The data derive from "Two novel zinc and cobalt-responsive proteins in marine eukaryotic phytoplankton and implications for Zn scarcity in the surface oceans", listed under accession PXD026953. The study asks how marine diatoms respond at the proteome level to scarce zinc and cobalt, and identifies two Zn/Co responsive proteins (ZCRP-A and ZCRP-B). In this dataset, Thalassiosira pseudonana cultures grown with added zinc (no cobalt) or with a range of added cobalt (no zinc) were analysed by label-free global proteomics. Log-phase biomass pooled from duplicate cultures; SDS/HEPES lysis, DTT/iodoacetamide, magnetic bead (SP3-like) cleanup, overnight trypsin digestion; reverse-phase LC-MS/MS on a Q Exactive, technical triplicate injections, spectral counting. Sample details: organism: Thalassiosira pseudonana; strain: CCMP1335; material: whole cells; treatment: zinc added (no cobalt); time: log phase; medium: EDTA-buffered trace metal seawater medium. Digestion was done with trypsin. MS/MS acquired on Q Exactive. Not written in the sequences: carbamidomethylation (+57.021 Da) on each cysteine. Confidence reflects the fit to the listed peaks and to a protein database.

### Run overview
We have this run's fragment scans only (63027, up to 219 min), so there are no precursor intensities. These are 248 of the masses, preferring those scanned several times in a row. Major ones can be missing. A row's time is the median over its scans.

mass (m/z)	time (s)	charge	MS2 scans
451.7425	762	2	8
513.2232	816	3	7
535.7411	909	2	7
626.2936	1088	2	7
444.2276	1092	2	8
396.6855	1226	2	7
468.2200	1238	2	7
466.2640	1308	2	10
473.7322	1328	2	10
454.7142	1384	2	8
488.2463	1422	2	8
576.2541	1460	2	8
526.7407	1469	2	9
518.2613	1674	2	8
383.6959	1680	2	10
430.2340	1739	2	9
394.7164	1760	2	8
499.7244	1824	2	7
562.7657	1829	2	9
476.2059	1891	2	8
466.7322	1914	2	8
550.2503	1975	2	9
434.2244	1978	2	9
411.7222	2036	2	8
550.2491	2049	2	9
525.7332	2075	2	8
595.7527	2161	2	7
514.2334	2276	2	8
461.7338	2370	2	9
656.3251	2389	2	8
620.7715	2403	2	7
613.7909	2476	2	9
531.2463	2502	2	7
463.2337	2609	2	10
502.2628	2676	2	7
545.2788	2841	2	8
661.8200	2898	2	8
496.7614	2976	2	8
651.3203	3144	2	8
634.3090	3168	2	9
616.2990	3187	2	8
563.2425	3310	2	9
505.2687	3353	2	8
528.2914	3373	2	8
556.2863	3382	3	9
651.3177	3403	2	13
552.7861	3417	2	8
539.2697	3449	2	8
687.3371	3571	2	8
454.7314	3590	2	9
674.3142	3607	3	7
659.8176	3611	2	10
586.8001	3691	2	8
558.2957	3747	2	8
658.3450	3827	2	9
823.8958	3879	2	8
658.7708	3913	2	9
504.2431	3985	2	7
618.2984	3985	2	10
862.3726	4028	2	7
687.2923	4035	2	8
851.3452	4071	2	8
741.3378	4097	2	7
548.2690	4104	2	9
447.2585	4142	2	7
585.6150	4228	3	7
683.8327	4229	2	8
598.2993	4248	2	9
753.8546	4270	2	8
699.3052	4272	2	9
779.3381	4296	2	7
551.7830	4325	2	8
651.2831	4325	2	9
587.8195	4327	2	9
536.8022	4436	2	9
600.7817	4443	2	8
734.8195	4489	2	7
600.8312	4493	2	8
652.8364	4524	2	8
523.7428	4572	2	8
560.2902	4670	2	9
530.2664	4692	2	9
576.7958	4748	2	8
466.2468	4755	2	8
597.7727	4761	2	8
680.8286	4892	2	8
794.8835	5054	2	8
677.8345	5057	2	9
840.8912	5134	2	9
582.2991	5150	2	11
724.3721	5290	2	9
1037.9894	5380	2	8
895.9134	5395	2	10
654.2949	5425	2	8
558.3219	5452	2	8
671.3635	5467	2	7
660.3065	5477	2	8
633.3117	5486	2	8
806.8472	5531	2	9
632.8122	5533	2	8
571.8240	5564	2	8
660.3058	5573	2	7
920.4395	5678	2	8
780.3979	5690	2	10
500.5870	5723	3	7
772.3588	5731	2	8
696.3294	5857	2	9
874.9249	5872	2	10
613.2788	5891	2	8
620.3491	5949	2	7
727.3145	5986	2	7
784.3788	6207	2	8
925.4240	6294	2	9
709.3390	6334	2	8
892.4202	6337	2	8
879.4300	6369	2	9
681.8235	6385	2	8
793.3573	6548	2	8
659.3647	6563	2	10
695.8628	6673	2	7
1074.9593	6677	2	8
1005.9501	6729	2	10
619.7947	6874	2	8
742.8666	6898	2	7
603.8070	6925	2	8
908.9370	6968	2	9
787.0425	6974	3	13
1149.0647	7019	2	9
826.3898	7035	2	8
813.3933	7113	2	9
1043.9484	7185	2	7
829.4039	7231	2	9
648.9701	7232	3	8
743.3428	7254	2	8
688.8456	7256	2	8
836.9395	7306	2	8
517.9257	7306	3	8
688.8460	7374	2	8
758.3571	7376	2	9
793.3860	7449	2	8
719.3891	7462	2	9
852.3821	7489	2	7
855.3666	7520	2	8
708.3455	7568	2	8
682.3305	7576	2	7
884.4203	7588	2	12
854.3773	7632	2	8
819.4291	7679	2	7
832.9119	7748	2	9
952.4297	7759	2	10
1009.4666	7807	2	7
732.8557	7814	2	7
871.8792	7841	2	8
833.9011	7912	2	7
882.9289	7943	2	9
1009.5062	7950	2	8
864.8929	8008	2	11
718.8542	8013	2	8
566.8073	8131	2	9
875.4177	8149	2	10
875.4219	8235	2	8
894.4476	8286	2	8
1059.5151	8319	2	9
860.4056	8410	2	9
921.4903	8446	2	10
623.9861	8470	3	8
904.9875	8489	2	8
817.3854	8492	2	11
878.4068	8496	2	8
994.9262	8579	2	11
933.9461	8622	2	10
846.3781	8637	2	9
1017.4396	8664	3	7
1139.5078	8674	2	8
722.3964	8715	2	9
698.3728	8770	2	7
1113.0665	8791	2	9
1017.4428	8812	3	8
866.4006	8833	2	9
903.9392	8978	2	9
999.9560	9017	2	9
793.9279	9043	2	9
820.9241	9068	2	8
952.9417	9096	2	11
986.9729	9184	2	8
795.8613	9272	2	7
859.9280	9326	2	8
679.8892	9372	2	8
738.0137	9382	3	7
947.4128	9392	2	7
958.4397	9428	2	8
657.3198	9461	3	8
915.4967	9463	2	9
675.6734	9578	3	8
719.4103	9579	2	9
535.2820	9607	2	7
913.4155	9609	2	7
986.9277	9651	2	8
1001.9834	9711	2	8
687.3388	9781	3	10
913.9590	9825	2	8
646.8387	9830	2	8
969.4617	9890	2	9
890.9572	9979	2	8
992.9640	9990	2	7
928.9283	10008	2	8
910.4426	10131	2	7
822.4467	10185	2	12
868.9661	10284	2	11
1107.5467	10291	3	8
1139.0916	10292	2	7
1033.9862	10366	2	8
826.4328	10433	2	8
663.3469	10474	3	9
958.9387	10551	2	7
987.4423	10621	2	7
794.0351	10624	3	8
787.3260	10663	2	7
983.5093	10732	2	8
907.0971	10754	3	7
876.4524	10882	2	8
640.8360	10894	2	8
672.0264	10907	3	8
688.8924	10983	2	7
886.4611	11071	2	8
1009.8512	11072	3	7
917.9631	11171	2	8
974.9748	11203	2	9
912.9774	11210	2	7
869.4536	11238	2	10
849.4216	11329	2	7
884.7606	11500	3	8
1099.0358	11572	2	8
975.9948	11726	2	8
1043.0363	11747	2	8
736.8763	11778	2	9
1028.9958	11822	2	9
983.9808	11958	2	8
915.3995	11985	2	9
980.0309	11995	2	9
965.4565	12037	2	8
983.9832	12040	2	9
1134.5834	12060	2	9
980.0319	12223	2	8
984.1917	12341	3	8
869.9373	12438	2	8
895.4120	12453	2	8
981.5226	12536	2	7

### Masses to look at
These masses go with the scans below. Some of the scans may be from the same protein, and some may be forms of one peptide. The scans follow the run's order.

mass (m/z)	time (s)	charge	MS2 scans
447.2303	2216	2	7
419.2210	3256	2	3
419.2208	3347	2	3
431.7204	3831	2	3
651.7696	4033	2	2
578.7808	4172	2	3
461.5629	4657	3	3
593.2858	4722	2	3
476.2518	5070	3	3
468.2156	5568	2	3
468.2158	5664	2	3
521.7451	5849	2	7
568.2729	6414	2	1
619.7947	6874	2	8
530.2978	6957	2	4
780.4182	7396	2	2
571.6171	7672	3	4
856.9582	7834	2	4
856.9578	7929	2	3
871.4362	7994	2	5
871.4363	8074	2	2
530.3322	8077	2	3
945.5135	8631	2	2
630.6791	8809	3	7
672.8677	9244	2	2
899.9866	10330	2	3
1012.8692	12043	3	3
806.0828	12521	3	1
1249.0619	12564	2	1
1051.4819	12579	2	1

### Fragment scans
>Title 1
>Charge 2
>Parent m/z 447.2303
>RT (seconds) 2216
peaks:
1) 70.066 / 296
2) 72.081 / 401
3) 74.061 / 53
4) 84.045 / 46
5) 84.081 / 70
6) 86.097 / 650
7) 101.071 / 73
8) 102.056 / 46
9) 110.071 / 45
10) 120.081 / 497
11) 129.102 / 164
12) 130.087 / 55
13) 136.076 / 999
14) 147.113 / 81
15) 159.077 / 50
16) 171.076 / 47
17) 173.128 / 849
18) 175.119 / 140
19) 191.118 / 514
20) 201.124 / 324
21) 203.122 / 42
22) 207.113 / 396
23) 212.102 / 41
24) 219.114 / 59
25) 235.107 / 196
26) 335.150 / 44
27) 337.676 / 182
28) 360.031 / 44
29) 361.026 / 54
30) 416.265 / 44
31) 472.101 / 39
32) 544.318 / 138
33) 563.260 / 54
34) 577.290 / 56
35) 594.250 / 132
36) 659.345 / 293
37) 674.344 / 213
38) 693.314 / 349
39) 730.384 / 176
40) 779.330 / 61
Suggested sequence: YADQQLR [0.90]
From: Large ribosomal subunit protein uL1c (rpl1, A0T0Q6, Thalassiosira pseudonana)
Marked peaks:
84.045: imm. Q-NH3
86.097: imm. L/I
101.071: imm. Q
136.076: imm. Y
175.119: y1
207.113: a2
235.107: b2
416.265: y3
544.318: y4
659.345: y5
730.384: y6

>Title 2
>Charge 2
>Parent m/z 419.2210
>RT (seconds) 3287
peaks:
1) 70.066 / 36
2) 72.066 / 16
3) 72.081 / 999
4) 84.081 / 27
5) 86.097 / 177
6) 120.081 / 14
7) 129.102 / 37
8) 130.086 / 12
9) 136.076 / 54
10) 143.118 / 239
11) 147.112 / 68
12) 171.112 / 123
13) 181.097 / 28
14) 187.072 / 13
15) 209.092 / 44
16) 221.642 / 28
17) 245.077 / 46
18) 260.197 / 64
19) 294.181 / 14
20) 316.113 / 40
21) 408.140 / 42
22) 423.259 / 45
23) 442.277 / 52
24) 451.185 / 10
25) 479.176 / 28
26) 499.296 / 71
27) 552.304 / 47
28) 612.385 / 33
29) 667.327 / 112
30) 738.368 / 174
Suggested sequence: VADEYLK [0.99]
From: GS catalytic domain-containing protein (CDEB00056_LOCUS20370, A0A7S3VF73, Chaetoceros debilis)
Marked peaks:
72.081: imm. V
84.081: imm. K-NH3
86.097: imm. L/I
129.102: y1-H2O
130.086: y1-NH3
136.076: imm. Y
143.118: a2
147.112: y1
171.112: b2
187.072: int. AD
245.077: int. DE
260.197: y2
316.113: int. ADE
408.140: int. DEY
423.259: y3
479.176: int. ADEY
552.304: y4
667.327: y5
738.368: y6

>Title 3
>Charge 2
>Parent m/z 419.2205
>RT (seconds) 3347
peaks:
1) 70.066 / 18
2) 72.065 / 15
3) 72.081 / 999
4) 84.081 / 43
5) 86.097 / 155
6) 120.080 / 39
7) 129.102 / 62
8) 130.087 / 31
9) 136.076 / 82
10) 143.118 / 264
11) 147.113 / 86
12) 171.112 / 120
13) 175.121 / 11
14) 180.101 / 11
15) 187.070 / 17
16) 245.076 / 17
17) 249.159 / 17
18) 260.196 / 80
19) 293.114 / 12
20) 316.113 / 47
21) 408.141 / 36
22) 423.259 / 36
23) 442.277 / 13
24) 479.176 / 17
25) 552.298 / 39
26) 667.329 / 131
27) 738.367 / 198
Same precursor as scan 2. Recurring here: scan 2's b2, y1, y2, y3, y4, y5 and y6.
Suggested sequence: VADEYLK [0.99]
From: GS catalytic domain-containing protein (CDEB00056_LOCUS20370, A0A7S3VF73, Chaetoceros debilis)
Marked peaks:
72.081: imm. V
84.081: imm. K-NH3
86.097: imm. L/I
129.102: y1-H2O
130.087: y1-NH3
136.076: imm. Y
143.118: a2
147.113: y1
171.112: b2
187.070: int. AD
245.076: int. DE
260.196: y2
293.114: int. EY
316.113: int. ADE
408.141: int. DEY
423.259: y3
479.176: int. ADEY
552.298: y4
667.329: y5
738.367: y6

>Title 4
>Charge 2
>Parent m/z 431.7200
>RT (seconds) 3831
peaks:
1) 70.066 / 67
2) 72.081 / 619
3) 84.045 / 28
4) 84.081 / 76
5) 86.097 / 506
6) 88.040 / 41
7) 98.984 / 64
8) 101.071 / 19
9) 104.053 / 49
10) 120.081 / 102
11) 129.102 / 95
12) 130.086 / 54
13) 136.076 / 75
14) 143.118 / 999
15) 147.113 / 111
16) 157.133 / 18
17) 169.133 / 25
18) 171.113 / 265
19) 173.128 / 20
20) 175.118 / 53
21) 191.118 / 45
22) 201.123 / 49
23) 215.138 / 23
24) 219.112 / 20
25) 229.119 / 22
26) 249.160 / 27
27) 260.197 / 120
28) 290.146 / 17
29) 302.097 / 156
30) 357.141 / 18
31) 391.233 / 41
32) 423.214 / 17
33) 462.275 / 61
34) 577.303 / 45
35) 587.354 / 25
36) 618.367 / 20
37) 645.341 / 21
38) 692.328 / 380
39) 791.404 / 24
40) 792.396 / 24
Suggested sequence: AVDDAMLK [0.99]
From: phosphopyruvate hydratase (ENO1, B8BZT5, Thalassiosira pseudonana)
Marked peaks:
72.081: imm. V
84.081: imm. K-NH3
86.097: imm. L/I
88.040: imm. D
104.053: imm. M
129.102: y1-H2O
130.086: y1-NH3
143.118: a2
147.113: y1
171.113: b2
260.197: y2
302.097: int. DDA
391.233: y3
462.275: y4
577.303: y5
692.328: y6

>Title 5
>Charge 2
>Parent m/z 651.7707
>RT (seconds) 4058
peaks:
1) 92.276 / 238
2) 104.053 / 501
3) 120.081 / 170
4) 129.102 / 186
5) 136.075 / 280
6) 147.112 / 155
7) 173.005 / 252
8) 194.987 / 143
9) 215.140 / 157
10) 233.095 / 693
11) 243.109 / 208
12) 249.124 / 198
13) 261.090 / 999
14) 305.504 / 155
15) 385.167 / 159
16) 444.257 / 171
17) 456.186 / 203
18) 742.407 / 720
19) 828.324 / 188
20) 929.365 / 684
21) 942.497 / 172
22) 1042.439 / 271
Suggested sequence: MEITCDNEYK [0.90]
From: pyruvate dehydrogenase (acetyl-transferring) (PDHA1, B8BVN4, Thalassiosira pseudonana)
Marked peaks:
104.053: imm. M
129.102: y1-H2O
136.075: imm. Y
147.112: y1
215.140: int. IT
233.095: a2
261.090: b2
828.324: y6
929.365: y7
1042.439: y8

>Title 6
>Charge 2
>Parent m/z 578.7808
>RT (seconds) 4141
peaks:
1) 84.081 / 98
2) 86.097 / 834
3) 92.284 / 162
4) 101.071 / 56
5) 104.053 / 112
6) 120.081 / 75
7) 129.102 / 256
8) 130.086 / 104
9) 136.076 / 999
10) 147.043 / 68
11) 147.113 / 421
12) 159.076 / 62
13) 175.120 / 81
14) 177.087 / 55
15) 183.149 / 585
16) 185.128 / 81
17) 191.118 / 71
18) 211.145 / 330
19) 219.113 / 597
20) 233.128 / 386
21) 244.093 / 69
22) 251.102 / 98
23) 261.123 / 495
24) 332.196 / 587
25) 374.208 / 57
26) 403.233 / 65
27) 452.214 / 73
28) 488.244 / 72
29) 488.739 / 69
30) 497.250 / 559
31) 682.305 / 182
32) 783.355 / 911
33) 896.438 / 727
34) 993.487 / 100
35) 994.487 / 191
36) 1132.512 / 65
Suggested sequence: YPLTTESSMK [0.99]
From: RL23a, ribosomal protein 23a 60S large ribosomal subunit (RL23a, B8C438, Thalassiosira pseudonana)
Marked peaks:
84.081: imm. K-NH3
86.097: imm. L/I
104.053: imm. M
129.102: y1-H2O
130.086: y1-NH3
136.076: imm. Y
147.113: y1
183.149: int. PL-CO
211.145: int. PL
233.128: a2
261.123: b2
374.208: b3
452.214: y4
488.244: y9-H2O^2+
488.739: y9-NH3^2+
497.250: y9^2+
682.305: y6
783.355: y7
896.438: y8
993.487: y9

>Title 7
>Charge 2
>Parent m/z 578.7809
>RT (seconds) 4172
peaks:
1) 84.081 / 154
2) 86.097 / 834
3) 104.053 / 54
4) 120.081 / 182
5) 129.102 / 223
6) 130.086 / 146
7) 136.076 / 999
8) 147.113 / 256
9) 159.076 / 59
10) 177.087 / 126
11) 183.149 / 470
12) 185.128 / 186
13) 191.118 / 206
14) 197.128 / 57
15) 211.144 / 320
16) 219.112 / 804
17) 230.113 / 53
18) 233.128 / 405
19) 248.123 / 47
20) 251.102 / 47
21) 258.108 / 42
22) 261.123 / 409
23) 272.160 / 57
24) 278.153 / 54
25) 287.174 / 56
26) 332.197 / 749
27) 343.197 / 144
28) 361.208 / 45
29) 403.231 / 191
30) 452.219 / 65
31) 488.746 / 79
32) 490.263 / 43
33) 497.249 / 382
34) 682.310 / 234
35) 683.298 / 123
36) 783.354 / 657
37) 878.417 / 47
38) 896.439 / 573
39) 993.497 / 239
The same precursor as scan 6. Shared peaks include that scan's b2, y1, y4, y6, y7, y8, y9 and y9^2+.
Suggested sequence: YPLTTESSMK [0.99]
From: RL23a, ribosomal protein 23a 60S large ribosomal subunit (RL23a, B8C438, Thalassiosira pseudonana)
Marked peaks:
84.081: imm. K-NH3
86.097: imm. L/I
104.053: imm. M
129.102: y1-H2O
130.086: y1-NH3
136.076: imm. Y
147.113: y1
183.149: int. PL-CO
211.144: int. PL
233.128: a2
261.123: b2
278.153: y2
452.219: y4
497.249: y9^2+
682.310: y6
783.354: y7
896.439: y8
993.497: y9

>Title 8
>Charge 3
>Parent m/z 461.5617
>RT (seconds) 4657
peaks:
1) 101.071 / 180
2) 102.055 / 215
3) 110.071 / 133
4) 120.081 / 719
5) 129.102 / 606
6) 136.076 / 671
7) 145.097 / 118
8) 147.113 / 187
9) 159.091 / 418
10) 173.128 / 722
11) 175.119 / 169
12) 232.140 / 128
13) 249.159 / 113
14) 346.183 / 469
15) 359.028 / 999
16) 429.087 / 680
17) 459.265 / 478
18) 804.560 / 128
Suggested sequence: KYEM(ox)NELLNGR [0.90]
From: Chlorophyll a-b binding protein, chloroplastic (THAPSDRAFT_bd1160, B8LE60, Thalassiosira pseudonana)
Marked peaks:
102.055: imm. E
136.076: imm. Y
175.119: y1
232.140: y2
346.183: y3
459.265: y4

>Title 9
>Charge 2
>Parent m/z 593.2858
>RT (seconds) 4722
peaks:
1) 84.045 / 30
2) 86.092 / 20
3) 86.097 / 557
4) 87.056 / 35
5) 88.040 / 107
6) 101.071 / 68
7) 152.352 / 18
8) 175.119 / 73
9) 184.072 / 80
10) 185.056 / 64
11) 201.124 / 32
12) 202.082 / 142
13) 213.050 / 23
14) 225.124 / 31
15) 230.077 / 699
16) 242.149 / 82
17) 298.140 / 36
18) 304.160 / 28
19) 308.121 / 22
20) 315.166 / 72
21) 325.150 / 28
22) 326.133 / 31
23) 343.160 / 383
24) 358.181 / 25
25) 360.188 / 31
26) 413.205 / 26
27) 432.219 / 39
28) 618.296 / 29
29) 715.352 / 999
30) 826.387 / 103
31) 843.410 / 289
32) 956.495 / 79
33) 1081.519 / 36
Suggested sequence: NDIQPWQER [0.99]
From: Photosystem II CP43 reaction center protein (psbC, A0T0T1, Thalassiosira pseudonana)
Marked peaks:
84.045: imm. E-H2O
86.097: imm. L/I
87.056: a1
88.040: imm. D
101.071: imm. Q
175.119: y1
202.082: a2
213.050: b2-NH3
230.077: b2
242.149: int. IQ
304.160: y2
315.166: a3
325.150: b3-H2O
326.133: b3-NH3
343.160: b3
358.181: y5^2+
413.205: y6-H2O^2+
432.219: y3
618.296: y4
715.352: y5
826.387: y6-NH3
843.410: y6
956.495: y7

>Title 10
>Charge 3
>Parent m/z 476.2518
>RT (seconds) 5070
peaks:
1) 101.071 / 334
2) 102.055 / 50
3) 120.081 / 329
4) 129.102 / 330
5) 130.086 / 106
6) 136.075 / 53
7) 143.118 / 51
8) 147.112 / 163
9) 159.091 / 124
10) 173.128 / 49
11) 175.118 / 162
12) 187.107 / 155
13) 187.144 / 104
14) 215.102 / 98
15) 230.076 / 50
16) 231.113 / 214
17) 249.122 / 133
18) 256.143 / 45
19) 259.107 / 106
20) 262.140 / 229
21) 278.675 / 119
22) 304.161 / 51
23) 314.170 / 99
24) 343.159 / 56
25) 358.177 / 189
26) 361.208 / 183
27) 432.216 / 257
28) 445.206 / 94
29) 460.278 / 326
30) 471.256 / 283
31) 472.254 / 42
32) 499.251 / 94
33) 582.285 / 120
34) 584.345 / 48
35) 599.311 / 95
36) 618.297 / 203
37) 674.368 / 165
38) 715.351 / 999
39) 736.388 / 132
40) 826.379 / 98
Relative to scan 9, the neutral mass is about 241.18 Da heavier. The peaks in common include that scan's y1, y2, y3, y4, y5 and y5^2+. Shifted by that mass: that scan's b2 to 471.256 (b4 here), b3 to 584.345 (b5 here).
Suggested sequence: IKNDIQPWQER [0.99]
From: Photosystem II CP43 reaction center protein (psbC, A0T0T1, Thalassiosira pseudonana)
Marked peaks:
101.071: imm. Q
102.055: imm. E
159.091: imm. W
175.118: y1
304.161: y2
343.159: int. NDI
358.177: y5^2+
432.216: y3
471.256: b4
584.345: b5
618.297: y4
715.351: y5
826.379: y6-NH3

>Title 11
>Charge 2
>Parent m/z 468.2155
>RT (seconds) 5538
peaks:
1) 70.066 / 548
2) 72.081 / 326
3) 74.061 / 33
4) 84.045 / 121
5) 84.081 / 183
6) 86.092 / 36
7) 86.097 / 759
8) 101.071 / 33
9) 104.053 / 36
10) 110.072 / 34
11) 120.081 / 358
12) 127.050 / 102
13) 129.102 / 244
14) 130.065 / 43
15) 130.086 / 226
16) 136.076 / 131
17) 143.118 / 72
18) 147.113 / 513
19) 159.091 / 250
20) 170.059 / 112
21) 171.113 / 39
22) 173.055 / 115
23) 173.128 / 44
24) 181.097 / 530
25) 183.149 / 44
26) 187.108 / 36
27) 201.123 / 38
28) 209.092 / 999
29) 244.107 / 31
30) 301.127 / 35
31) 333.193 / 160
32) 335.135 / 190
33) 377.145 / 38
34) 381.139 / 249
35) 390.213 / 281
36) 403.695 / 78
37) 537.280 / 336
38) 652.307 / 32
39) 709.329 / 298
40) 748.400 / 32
Suggested sequence: EPGDFGWK [0.99]
From: Chlorophyll a-b binding protein, chloroplastic (THAPSDRAFT_bd1160, B8LE60, Thalassiosira pseudonana)
Marked peaks:
70.066: imm. P
84.045: imm. E-H2O
84.081: imm. K-NH3
120.081: imm. F
129.102: y1-H2O
130.086: y1-NH3
147.113: y1
159.091: imm. W
173.055: int. GD
209.092: b2-H2O
244.107: int. GW
333.193: y2
377.145: int. GDFG
381.139: b4-H2O
390.213: y3
403.695: y7^2+
537.280: y4
652.307: y5
709.329: y6

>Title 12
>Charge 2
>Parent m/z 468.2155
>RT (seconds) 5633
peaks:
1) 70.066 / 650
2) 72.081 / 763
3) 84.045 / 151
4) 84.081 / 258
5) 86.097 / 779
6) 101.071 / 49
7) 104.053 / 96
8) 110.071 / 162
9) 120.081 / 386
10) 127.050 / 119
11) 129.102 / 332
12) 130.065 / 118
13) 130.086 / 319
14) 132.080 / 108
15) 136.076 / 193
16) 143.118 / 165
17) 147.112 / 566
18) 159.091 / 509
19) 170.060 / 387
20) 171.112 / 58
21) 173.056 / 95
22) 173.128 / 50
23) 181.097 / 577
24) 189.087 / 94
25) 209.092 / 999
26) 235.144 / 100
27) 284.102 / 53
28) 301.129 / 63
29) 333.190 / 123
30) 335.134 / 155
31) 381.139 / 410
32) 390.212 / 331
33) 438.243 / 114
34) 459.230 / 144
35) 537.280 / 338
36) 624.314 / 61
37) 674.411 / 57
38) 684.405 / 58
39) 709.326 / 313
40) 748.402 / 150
The same precursor as scan 11, but 2 min later. The peaks in common include that scan's y1, y2, y3, y4 and y6.
Suggested sequence: EPGDFGWK [0.99]
From: Chlorophyll a-b binding protein, chloroplastic (THAPSDRAFT_bd1160, B8LE60, Thalassiosira pseudonana)
Marked peaks:
70.066: imm. P
84.045: imm. E-H2O
84.081: imm. K-NH3
120.081: imm. F
129.102: y1-H2O
130.086: y1-NH3
147.112: y1
159.091: imm. W
173.056: int. GD
209.092: b2-H2O
333.190: y2
381.139: b4-H2O
390.212: y3
537.280: y4
709.326: y6

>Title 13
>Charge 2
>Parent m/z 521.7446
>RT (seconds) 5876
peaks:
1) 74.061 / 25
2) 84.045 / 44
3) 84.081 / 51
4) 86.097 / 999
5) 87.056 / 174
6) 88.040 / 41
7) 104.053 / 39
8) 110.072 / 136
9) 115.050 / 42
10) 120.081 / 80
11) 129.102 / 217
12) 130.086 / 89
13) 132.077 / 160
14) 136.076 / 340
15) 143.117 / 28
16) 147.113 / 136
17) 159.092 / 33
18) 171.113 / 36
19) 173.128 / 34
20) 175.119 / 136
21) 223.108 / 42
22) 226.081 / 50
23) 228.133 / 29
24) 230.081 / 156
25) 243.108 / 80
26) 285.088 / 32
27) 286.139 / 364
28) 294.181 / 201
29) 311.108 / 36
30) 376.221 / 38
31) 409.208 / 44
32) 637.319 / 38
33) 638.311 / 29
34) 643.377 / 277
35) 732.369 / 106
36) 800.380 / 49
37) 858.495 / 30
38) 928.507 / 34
Suggested sequence: NQYDLDFK [0.99]
From: phosphopyruvate hydratase (ENO1, B8BZT5, Thalassiosira pseudonana)
Marked peaks:
84.045: imm. Q-NH3
84.081: imm. K-NH3
86.097: imm. L/I
87.056: a1
88.040: imm. D
120.081: imm. F
129.102: y1-H2O
130.086: y1-NH3
136.076: imm. Y
147.113: y1
226.081: b2-NH3
243.108: b2
294.181: y2
409.208: y3
637.319: y5
800.380: y6

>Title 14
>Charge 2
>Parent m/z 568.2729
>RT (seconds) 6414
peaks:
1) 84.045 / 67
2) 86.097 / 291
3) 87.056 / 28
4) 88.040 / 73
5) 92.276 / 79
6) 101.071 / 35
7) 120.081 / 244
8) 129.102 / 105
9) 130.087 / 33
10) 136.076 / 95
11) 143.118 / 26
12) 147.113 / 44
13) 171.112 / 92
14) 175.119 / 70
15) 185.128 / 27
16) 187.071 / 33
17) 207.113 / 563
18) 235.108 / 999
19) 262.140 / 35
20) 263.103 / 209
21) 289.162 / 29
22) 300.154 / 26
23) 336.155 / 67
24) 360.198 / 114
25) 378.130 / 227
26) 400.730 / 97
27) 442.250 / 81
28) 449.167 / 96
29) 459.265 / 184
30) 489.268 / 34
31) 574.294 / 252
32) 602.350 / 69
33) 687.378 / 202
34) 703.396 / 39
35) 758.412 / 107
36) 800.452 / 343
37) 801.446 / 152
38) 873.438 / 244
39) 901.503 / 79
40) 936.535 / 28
Suggested sequence: DFDALDVANR [0.99]
From: RL23a, ribosomal protein 23a 60S large ribosomal subunit (RL23a, B8C438, Thalassiosira pseudonana)
Marked peaks:
86.097: imm. L/I
87.056: imm. N
88.040: a1
120.081: imm. F
143.118: int. VA-CO
171.112: int. VA
175.119: y1
185.128: int. AL
187.071: int. DA
235.108: a2
263.103: b2
289.162: y2
300.154: int. DAL
360.198: y3
378.130: b3
449.167: b4
459.265: y4
574.294: y5
687.378: y6
758.412: y7
873.438: y8
Probably mixed in: SFTPTLNIDK, 2+, precursor 568.30. Ions: y1 147.113, y2 262.140, b3 336.155, y4 489.268, y5 602.350, y6 703.396, y7 800.452, y8 901.503

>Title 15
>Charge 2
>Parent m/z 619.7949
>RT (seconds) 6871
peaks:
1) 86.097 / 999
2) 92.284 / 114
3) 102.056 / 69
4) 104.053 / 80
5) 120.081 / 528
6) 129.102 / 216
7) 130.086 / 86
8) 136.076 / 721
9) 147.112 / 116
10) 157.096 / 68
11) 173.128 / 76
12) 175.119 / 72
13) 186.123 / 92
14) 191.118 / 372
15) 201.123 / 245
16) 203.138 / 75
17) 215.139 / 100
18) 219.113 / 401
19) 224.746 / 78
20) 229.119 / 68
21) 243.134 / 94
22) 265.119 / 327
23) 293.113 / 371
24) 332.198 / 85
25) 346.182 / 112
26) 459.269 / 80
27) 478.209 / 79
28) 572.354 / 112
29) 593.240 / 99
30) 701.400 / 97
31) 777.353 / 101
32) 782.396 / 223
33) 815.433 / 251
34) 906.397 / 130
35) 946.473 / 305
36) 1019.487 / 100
Compared with scan 8, the neutral mass is about 144.09 Da lighter. The peaks in common include that scan's y1, y3 and y4.
Suggested sequence: YEMNELLNGR [0.99]
From: Chlorophyll a-b binding protein, chloroplastic (THAPSDRAFT_bd1160, B8LE60, Thalassiosira pseudonana)
Marked peaks:
86.097: imm. L/I
102.056: imm. E
104.053: imm. M
136.076: imm. Y
175.119: y1
215.139: int. EL-CO
243.134: int. EL
265.119: a2
293.113: b2
346.182: y3
459.269: y4
572.354: y5
701.400: y6
815.433: y7
946.473: y8

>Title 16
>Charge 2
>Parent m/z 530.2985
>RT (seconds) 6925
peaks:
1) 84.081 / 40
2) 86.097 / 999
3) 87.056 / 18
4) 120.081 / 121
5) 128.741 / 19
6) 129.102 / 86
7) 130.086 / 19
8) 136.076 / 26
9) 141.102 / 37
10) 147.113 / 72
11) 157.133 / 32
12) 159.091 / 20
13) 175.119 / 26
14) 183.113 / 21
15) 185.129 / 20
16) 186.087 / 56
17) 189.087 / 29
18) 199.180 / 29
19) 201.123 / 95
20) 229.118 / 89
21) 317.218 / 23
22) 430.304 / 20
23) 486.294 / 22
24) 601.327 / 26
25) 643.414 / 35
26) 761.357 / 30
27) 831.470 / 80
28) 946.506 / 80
Suggested sequence: IDGMNVLAVK [0.99]
From: pyruvate dehydrogenase (acetyl-transferring) (PDHA1, B8BVN4, Thalassiosira pseudonana)
Marked peaks:
84.081: imm. K-NH3
86.097: imm. L/I
87.056: imm. N
129.102: y1-H2O
130.086: y1-NH3
147.113: y1
157.133: int. LA-CO
185.129: int. LA
201.123: a2
229.118: b2
317.218: y3
430.304: y4
643.414: y6
831.470: y8
946.506: y9

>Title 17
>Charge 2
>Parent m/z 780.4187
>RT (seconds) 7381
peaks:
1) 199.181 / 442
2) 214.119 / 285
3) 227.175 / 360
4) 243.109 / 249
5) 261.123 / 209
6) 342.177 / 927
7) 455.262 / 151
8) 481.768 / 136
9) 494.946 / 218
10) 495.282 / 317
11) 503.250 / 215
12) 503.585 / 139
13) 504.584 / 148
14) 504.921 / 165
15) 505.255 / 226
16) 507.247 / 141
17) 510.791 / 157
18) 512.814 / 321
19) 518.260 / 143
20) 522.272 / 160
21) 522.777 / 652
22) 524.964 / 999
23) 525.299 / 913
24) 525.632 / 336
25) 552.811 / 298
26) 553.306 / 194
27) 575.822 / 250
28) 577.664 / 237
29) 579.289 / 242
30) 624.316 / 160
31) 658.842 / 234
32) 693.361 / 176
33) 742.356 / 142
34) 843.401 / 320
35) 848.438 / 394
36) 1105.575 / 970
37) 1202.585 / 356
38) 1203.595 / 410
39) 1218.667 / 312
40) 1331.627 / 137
Suggested sequence: VNQIGSISESIDAVK [0.90]
From: phosphopyruvate hydratase (ENO1, B8BZT5, Thalassiosira pseudonana)
Marked peaks:
214.119: b2
342.177: b3
455.262: b4
848.438: y8
1105.575: y11
1218.667: y12

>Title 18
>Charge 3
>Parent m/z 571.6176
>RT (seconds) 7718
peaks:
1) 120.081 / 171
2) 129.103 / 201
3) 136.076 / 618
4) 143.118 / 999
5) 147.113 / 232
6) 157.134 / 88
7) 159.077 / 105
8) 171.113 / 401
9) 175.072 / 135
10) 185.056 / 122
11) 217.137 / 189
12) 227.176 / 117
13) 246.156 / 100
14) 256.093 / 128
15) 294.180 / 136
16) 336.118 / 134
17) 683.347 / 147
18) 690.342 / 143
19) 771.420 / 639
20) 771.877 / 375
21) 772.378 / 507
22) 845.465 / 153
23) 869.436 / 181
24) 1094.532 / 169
Suggested sequence: AVYDGLEGEDKEIFK [0.90]
From: Ketol-acid reductoisomerase, chloroplastic (THAPSDRAFT_23228, B8C486, Thalassiosira pseudonana)
Marked peaks:
120.081: imm. F
129.103: y1-H2O
136.076: imm. Y
143.118: a2
147.113: y1
171.113: b2
294.180: y2
336.118: int. YDG
690.342: y12^2+
771.877: y13^2+
772.378: y13^2+ isotope
1094.532: y9

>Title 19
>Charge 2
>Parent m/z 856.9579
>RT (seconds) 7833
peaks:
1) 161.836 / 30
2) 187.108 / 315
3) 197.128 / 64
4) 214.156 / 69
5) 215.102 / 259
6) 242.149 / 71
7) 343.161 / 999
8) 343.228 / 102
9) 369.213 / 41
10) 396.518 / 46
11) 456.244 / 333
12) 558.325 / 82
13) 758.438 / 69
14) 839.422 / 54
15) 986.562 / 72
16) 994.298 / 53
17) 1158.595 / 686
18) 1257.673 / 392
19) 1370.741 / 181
Suggested sequence: DVQIVGDDLTVTNPVK [0.99]
From: phosphopyruvate hydratase (ENO1, B8BZT5, Thalassiosira pseudonana)
Marked peaks:
187.108: a2
197.128: int. PV
214.156: int. QI-CO
215.102: b2
242.149: int. QI
343.161: b3
343.228: y3
456.244: b4
558.325: y5
758.438: y7
986.562: y9
1158.595: y11
1257.673: y12
1370.741: y13

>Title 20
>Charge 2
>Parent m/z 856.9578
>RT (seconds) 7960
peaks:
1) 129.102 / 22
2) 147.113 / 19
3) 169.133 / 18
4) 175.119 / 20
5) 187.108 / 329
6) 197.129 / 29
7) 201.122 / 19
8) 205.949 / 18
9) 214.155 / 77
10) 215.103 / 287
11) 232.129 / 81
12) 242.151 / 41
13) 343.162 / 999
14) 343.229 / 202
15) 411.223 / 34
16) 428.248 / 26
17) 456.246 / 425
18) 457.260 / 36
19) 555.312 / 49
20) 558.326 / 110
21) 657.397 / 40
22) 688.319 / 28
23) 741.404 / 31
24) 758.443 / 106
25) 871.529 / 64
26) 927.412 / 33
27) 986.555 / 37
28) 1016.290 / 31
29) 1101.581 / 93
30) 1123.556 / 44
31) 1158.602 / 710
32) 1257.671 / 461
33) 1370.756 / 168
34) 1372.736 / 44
The same precursor as scan 19, but 2 min later. Shared peaks include scan 19's b3, b4, y5, y7, y9, y11, y12 and y13.
Suggested sequence: DVQIVGDDLTVTNPVK [0.99]
From: phosphopyruvate hydratase (ENO1, B8BZT5, Thalassiosira pseudonana)
Marked peaks:
129.102: y1-H2O
147.113: y1
169.133: int. PV-CO
187.108: a2
197.129: int. PV
201.122: int. TV
214.155: int. QI-CO
215.103: b2
242.151: int. QI
343.162: b3
428.248: a4
456.246: b4
555.312: b5
558.326: y5
657.397: y6
758.443: y7
871.529: y8
986.555: y9
1101.581: y10
1158.602: y11
1257.671: y12
1370.756: y13

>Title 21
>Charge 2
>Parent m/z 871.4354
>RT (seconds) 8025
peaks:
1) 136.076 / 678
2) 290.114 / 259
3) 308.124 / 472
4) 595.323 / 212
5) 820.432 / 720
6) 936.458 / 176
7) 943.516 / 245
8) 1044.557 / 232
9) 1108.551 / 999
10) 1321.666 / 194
Suggested sequence: GSYLNVTAATM(ox)EEVIK [0.90]
From: Ribulose bisphosphate carboxylase large chain (A0A5Q5ADK7, Pseudo-nitzschia delicatissima)
Marked peaks:
136.076: imm. Y
290.114: b3-H2O
308.124: b3
936.458: y8
1044.557: y10-CH4SO
1108.551: y10
1321.666: y12

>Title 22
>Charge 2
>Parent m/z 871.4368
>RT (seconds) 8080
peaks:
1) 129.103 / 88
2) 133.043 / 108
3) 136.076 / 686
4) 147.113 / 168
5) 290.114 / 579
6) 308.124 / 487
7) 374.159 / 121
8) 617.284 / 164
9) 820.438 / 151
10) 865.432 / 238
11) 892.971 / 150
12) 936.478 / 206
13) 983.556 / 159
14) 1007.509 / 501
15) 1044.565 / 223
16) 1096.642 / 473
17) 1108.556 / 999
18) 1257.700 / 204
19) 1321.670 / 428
Same precursor as scan 21. Recurring here: scan 21's b3, y8, y10 and y12.
Suggested sequence: GSYLNVTAATM(ox)EEVIK [0.90]
From: Ribulose bisphosphate carboxylase large chain (A0A5Q5ADK7, Pseudo-nitzschia delicatissima)
Marked peaks:
129.103: y1-H2O
136.076: imm. Y
147.113: y1
290.114: b3-H2O
308.124: b3
865.432: y7
936.478: y8
1007.509: y9
1044.565: y10-CH4SO
1108.556: y10
1321.670: y12

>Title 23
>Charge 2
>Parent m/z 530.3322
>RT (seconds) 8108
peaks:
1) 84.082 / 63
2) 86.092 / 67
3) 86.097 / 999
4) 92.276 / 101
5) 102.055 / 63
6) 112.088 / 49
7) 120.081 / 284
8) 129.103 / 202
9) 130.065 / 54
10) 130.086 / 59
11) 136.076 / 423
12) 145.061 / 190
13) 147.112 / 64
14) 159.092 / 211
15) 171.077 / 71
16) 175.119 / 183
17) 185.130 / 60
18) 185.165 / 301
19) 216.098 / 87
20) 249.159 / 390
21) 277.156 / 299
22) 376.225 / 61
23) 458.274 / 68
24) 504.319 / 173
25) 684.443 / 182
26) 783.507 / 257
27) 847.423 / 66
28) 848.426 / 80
Suggested sequence: YIVILPVSR [0.95]
From: PDZ domain-containing protein (THAPSDRAFT_10189, B8CDH9, Thalassiosira pseudonana)
Marked peaks:
86.097: imm. L/I
112.088: imm. R-NH3
136.076: imm. Y
175.119: y1
249.159: a2
277.156: b2
376.225: b3
458.274: y4
684.443: y6
783.507: y7

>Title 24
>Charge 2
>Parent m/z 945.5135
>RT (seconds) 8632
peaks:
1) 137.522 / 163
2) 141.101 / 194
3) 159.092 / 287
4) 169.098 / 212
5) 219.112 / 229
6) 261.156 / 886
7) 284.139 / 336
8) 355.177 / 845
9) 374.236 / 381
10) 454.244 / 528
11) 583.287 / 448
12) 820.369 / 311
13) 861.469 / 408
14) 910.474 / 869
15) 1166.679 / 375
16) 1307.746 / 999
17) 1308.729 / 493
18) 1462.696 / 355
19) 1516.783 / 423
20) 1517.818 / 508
Suggested sequence: APWVEPLRGPNGLD(me)INK [0.25]; alternatively APWVEPLR(me)GPNGLDINK [0.10]
Too few site-determining ions to place the modification firmly.
From: Photosystem II CP43 reaction center protein (psbC, A0T0T1, Thalassiosira pseudonana), if the peptide is right
Marked peaks (top candidate):
141.101: a2
159.092: imm. W
169.098: b2
261.156: y2
284.139: int. PW
355.177: b3
374.236: y3
454.244: b4
583.287: b5
861.469: y15^2+
1307.746: y12
1516.783: b14

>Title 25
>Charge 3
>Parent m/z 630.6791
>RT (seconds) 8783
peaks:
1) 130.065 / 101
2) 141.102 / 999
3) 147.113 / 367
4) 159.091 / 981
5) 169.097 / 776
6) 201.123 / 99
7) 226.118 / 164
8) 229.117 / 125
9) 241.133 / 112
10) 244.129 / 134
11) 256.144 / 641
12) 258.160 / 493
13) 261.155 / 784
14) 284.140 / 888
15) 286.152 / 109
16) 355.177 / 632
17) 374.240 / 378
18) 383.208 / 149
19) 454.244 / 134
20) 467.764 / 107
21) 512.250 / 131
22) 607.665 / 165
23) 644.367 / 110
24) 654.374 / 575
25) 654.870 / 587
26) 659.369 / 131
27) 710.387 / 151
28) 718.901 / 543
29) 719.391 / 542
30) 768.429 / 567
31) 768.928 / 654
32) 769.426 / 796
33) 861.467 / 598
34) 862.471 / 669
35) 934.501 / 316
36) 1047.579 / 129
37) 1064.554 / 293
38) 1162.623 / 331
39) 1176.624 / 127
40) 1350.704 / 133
Suggested sequence: APWVEPLR(me)GPNGLDINK [0.75]; alternatively APWVEPLRGPNGLD(me)INK [0.10]
Too few site-determining ions to place the modification firmly.
From: Photosystem II CP43 reaction center protein (psbC, A0T0T1, Thalassiosira pseudonana), if the peptide is right
Marked peaks (top candidate):
141.102: a2
147.113: y1
159.091: imm. W
169.097: b2
201.123: int. VE-CO
229.117: int. VE
244.129: y2-NH3
256.144: int. PW-CO
258.160: int. WV-CO
261.155: y2
284.140: int. PW
286.152: int. WV
355.177: b3
374.240: y3
383.208: int. PWV
454.244: b4
512.250: int. PWVE
654.374: y12^2+
654.870: y12^2+ isotope
659.369: y6
710.387: y13-NH3^2+
718.901: y13^2+
768.429: y14^2+
768.928: y14^2+ isotope
769.426: y14^2+ 2nd isotope
861.467: y15^2+

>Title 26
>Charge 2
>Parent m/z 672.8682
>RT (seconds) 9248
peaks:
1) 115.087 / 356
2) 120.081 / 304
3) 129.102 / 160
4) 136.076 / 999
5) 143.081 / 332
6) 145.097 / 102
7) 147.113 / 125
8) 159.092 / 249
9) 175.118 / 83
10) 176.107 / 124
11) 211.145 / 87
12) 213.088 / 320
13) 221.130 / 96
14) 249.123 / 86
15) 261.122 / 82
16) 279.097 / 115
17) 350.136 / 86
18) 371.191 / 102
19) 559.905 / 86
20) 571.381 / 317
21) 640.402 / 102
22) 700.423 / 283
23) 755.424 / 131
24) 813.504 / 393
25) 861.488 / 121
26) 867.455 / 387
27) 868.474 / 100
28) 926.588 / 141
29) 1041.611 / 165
Suggested sequence: unknown

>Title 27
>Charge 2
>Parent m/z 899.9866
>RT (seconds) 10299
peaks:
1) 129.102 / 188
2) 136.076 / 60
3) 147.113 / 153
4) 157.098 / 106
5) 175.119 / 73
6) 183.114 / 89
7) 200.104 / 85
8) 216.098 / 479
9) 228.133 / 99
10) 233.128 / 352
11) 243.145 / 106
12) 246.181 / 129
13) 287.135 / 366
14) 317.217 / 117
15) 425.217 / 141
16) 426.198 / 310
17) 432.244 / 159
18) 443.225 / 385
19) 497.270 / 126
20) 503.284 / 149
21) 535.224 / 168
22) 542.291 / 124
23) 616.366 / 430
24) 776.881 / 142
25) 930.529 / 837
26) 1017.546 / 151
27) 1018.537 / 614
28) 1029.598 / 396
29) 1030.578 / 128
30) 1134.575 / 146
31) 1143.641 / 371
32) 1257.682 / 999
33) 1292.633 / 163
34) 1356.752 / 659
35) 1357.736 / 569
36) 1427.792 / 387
Suggested sequence: GVSQAVNNVNTVLADAVK [0.99]
From: phosphopyruvate hydratase (ENO1, B8BZT5, Thalassiosira pseudonana)
Marked peaks:
129.102: a2
147.113: y1
157.098: b2
200.104: int. QA
216.098: int. SQ
246.181: y2
287.135: int. SQA
317.217: y3
425.217: b5-H2O
426.198: b5-NH3
432.244: y4
443.225: b5
503.284: y5
542.291: b6
616.366: y6
930.529: y9
1029.598: y10
1143.641: y11
1257.682: y12
1356.752: y13
1427.792: y14

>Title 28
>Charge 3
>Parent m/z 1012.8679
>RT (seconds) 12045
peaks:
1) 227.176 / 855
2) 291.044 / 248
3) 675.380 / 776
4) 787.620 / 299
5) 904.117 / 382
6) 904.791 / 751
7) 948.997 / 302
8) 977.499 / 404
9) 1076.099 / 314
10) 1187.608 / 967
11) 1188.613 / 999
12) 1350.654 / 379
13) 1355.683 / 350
Suggested sequence: ILVPADSETGVGPGANELYNHLLPFGNIK selected as M+1 [0.60]
From: VTC domain-containing protein (THAPSDRAFT_43150, B8CGM0, Thalassiosira pseudonana), if the peptide is right
Marked peaks:
227.176: b2
675.380: y6
904.117: y26^3+
948.997: y17^2+
977.499: y18^2+
1355.683: y26^2+

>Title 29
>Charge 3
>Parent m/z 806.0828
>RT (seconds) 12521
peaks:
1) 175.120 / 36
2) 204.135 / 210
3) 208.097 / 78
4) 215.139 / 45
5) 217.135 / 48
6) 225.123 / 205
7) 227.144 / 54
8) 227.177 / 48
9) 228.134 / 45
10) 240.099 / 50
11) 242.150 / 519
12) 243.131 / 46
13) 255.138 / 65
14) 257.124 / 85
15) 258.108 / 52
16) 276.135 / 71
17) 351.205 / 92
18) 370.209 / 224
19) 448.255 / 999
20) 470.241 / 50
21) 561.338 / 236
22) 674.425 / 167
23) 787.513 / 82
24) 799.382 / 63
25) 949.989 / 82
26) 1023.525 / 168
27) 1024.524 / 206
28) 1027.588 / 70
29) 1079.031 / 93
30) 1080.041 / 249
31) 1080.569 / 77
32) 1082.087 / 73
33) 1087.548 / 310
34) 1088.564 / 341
Suggested sequence: none found

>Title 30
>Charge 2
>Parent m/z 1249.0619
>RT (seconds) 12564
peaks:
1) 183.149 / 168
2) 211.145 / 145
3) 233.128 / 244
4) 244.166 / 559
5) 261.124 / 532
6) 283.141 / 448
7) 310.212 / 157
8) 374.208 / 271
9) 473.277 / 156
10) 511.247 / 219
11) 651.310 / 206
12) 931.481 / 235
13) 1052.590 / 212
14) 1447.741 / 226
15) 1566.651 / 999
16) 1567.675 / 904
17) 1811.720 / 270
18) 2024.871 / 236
Suggested sequence: YPIVTIEDPFDQDDWDNWTK [0.60]
From: phosphopyruvate hydratase (ENO1, B8BZT5, Thalassiosira pseudonana), if the peptide is right
Marked peaks:
183.149: int. PI-CO
211.145: int. PI
233.128: a2
261.124: b2
310.212: int. PIV
374.208: b3
473.277: b4
931.481: b8
1566.651: y12
2024.871: y16

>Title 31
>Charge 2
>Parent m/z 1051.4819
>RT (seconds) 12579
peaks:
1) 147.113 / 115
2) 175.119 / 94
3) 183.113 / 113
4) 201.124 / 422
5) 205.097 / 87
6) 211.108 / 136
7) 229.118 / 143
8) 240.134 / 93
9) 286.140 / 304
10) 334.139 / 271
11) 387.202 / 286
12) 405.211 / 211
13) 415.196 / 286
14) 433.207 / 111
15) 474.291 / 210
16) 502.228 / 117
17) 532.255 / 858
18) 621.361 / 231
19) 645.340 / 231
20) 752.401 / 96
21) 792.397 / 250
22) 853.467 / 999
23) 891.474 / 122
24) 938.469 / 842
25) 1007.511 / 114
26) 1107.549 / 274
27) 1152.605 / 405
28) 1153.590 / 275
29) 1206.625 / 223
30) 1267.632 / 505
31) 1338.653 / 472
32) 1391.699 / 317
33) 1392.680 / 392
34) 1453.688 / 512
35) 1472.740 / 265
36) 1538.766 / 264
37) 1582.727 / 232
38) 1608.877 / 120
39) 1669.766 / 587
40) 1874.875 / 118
Suggested sequence: EVGFSEDADTLGEMFDVIK [0.99]
From: Ketol-acid reductoisomerase, chloroplastic (THAPSDRAFT_23228, B8C486, Thalassiosira pseudonana)
Marked peaks:
147.113: y1
201.124: a2
205.097: int. GF
211.108: b2-H2O
229.118: b2
286.140: b3
405.211: a4
415.196: b4-H2O
433.207: b4
474.291: y4
502.228: b5-H2O
621.361: y5
752.401: y6
938.469: y8
1152.605: y10
1267.632: y11
1338.653: y12
1453.688: y13
1582.727: y14
1669.766: y15

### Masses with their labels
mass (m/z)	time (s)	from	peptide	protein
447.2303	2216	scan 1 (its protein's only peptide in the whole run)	YADQQLR	rpl1 (rests on one peptide)
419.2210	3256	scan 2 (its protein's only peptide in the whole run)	VADEYLK	GS catalytic domain-containing protein (A0A7S3VF73) (rests on one peptide)
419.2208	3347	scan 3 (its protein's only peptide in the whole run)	VADEYLK	GS catalytic domain-containing protein (A0A7S3VF73) (rests on one peptide)
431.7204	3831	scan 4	AVDDAMLK	ENO1
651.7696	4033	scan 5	MEITCDNEYK	PDHA1
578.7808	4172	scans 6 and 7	YPLTTESSMK	RL23a
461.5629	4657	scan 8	KYEM(ox)NELLNGR	Chlorophyll a-b binding protein, chloroplastic (B8LE60)
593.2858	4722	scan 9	NDIQPWQER	psbC
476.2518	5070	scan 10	IKNDIQPWQER	psbC
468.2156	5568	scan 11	EPGDFGWK	Chlorophyll a-b binding protein, chloroplastic (B8LE60)
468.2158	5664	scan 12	EPGDFGWK	Chlorophyll a-b binding protein, chloroplastic (B8LE60)
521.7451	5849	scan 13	NQYDLDFK	ENO1
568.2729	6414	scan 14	DFDALDVANR	RL23a
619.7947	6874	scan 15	YEMNELLNGR	Chlorophyll a-b binding protein, chloroplastic (B8LE60)
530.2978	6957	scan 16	IDGMNVLAVK	PDHA1
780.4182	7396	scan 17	VNQIGSISESIDAVK	ENO1
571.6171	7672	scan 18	AVYDGLEGEDKEIFK	Ketol-acid reductoisomerase, chloroplastic (B8C486)
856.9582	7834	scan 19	DVQIVGDDLTVTNPVK	ENO1
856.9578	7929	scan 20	DVQIVGDDLTVTNPVK	ENO1
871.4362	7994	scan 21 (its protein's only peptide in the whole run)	GSYLNVTAATM(ox)EEVIK	Ribulose bisphosphate carboxylase large chain (A0A5Q5ADK7) (rests on one peptide)
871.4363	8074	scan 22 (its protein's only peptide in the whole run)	GSYLNVTAATM(ox)EEVIK	Ribulose bisphosphate carboxylase large chain (A0A5Q5ADK7) (rests on one peptide)
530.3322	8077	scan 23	YIVILPVSR	PDZ domain-containing protein (B8CDH9)
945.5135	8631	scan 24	APWVEPLRGPNGLD(me)INK (only a guess)	psbC, if the peptide is right
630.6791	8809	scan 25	APWVEPLR(me)GPNGLDINK (uncertain)	psbC, if the peptide is right
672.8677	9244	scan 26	not assigned	-
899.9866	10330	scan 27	GVSQAVNNVNTVLADAVK	ENO1
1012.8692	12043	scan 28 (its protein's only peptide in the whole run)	ILVPADSETGVGPGANELYNHLLPFGNIK selected as M+1 (uncertain)	VTC domain-containing protein (B8CGM0), if the peptide is right (rests on one peptide)
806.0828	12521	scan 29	not assigned	-
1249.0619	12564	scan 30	YPIVTIEDPFDQDDWDNWTK (uncertain)	ENO1, if the peptide is right
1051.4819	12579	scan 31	EVGFSEDADTLGEMFDVIK	Ketol-acid reductoisomerase, chloroplastic (B8C486)

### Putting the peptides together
- Scans 4, 13, 17, 19, 20 and 27: 5 peptides of phosphopyruvate hydratase (ENO1, B8BZT5, Thalassiosira pseudonana). These scans cover residues 61-78, 87-94, 255-262, 317-332 and 349-363 of its 440 residues. Scan 30 may belong here too.
- Scans 5 and 16: 2 peptides of pyruvate dehydrogenase (acetyl-transferring) (PDHA1, B8BVN4, Thalassiosira pseudonana). These scans cover residues 47-56 and 233-242 of its 375 residues.
- Scans 6, 7 and 14: 2 peptides of RL23a, ribosomal protein 23a 60S large ribosomal subunit (RL23a, B8C438, Thalassiosira pseudonana). These scans cover residues 65-74 and 129-138 of its 142 residues.
- Scans 8, 11, 12 and 15: 3 peptides of Chlorophyll a-b binding protein, chloroplastic (THAPSDRAFT_bd1160, B8LE60, Thalassiosira pseudonana). These scans cover residues 79-86 and 98-108 of its 131 residues.
- Scans 9 and 10: 2 peptides of Photosystem II CP43 reaction center protein (psbC, A0T0T1, Thalassiosira pseudonana). These scans cover residues 378-388 of its 471 residues. Scans 24 and 25 may belong here too.
- Scans 18 and 31: 2 peptides of Ketol-acid reductoisomerase, chloroplastic (THAPSDRAFT_23228, B8C486, Thalassiosira pseudonana). These scans cover residues 123-141 and 321-335 of its 536 residues.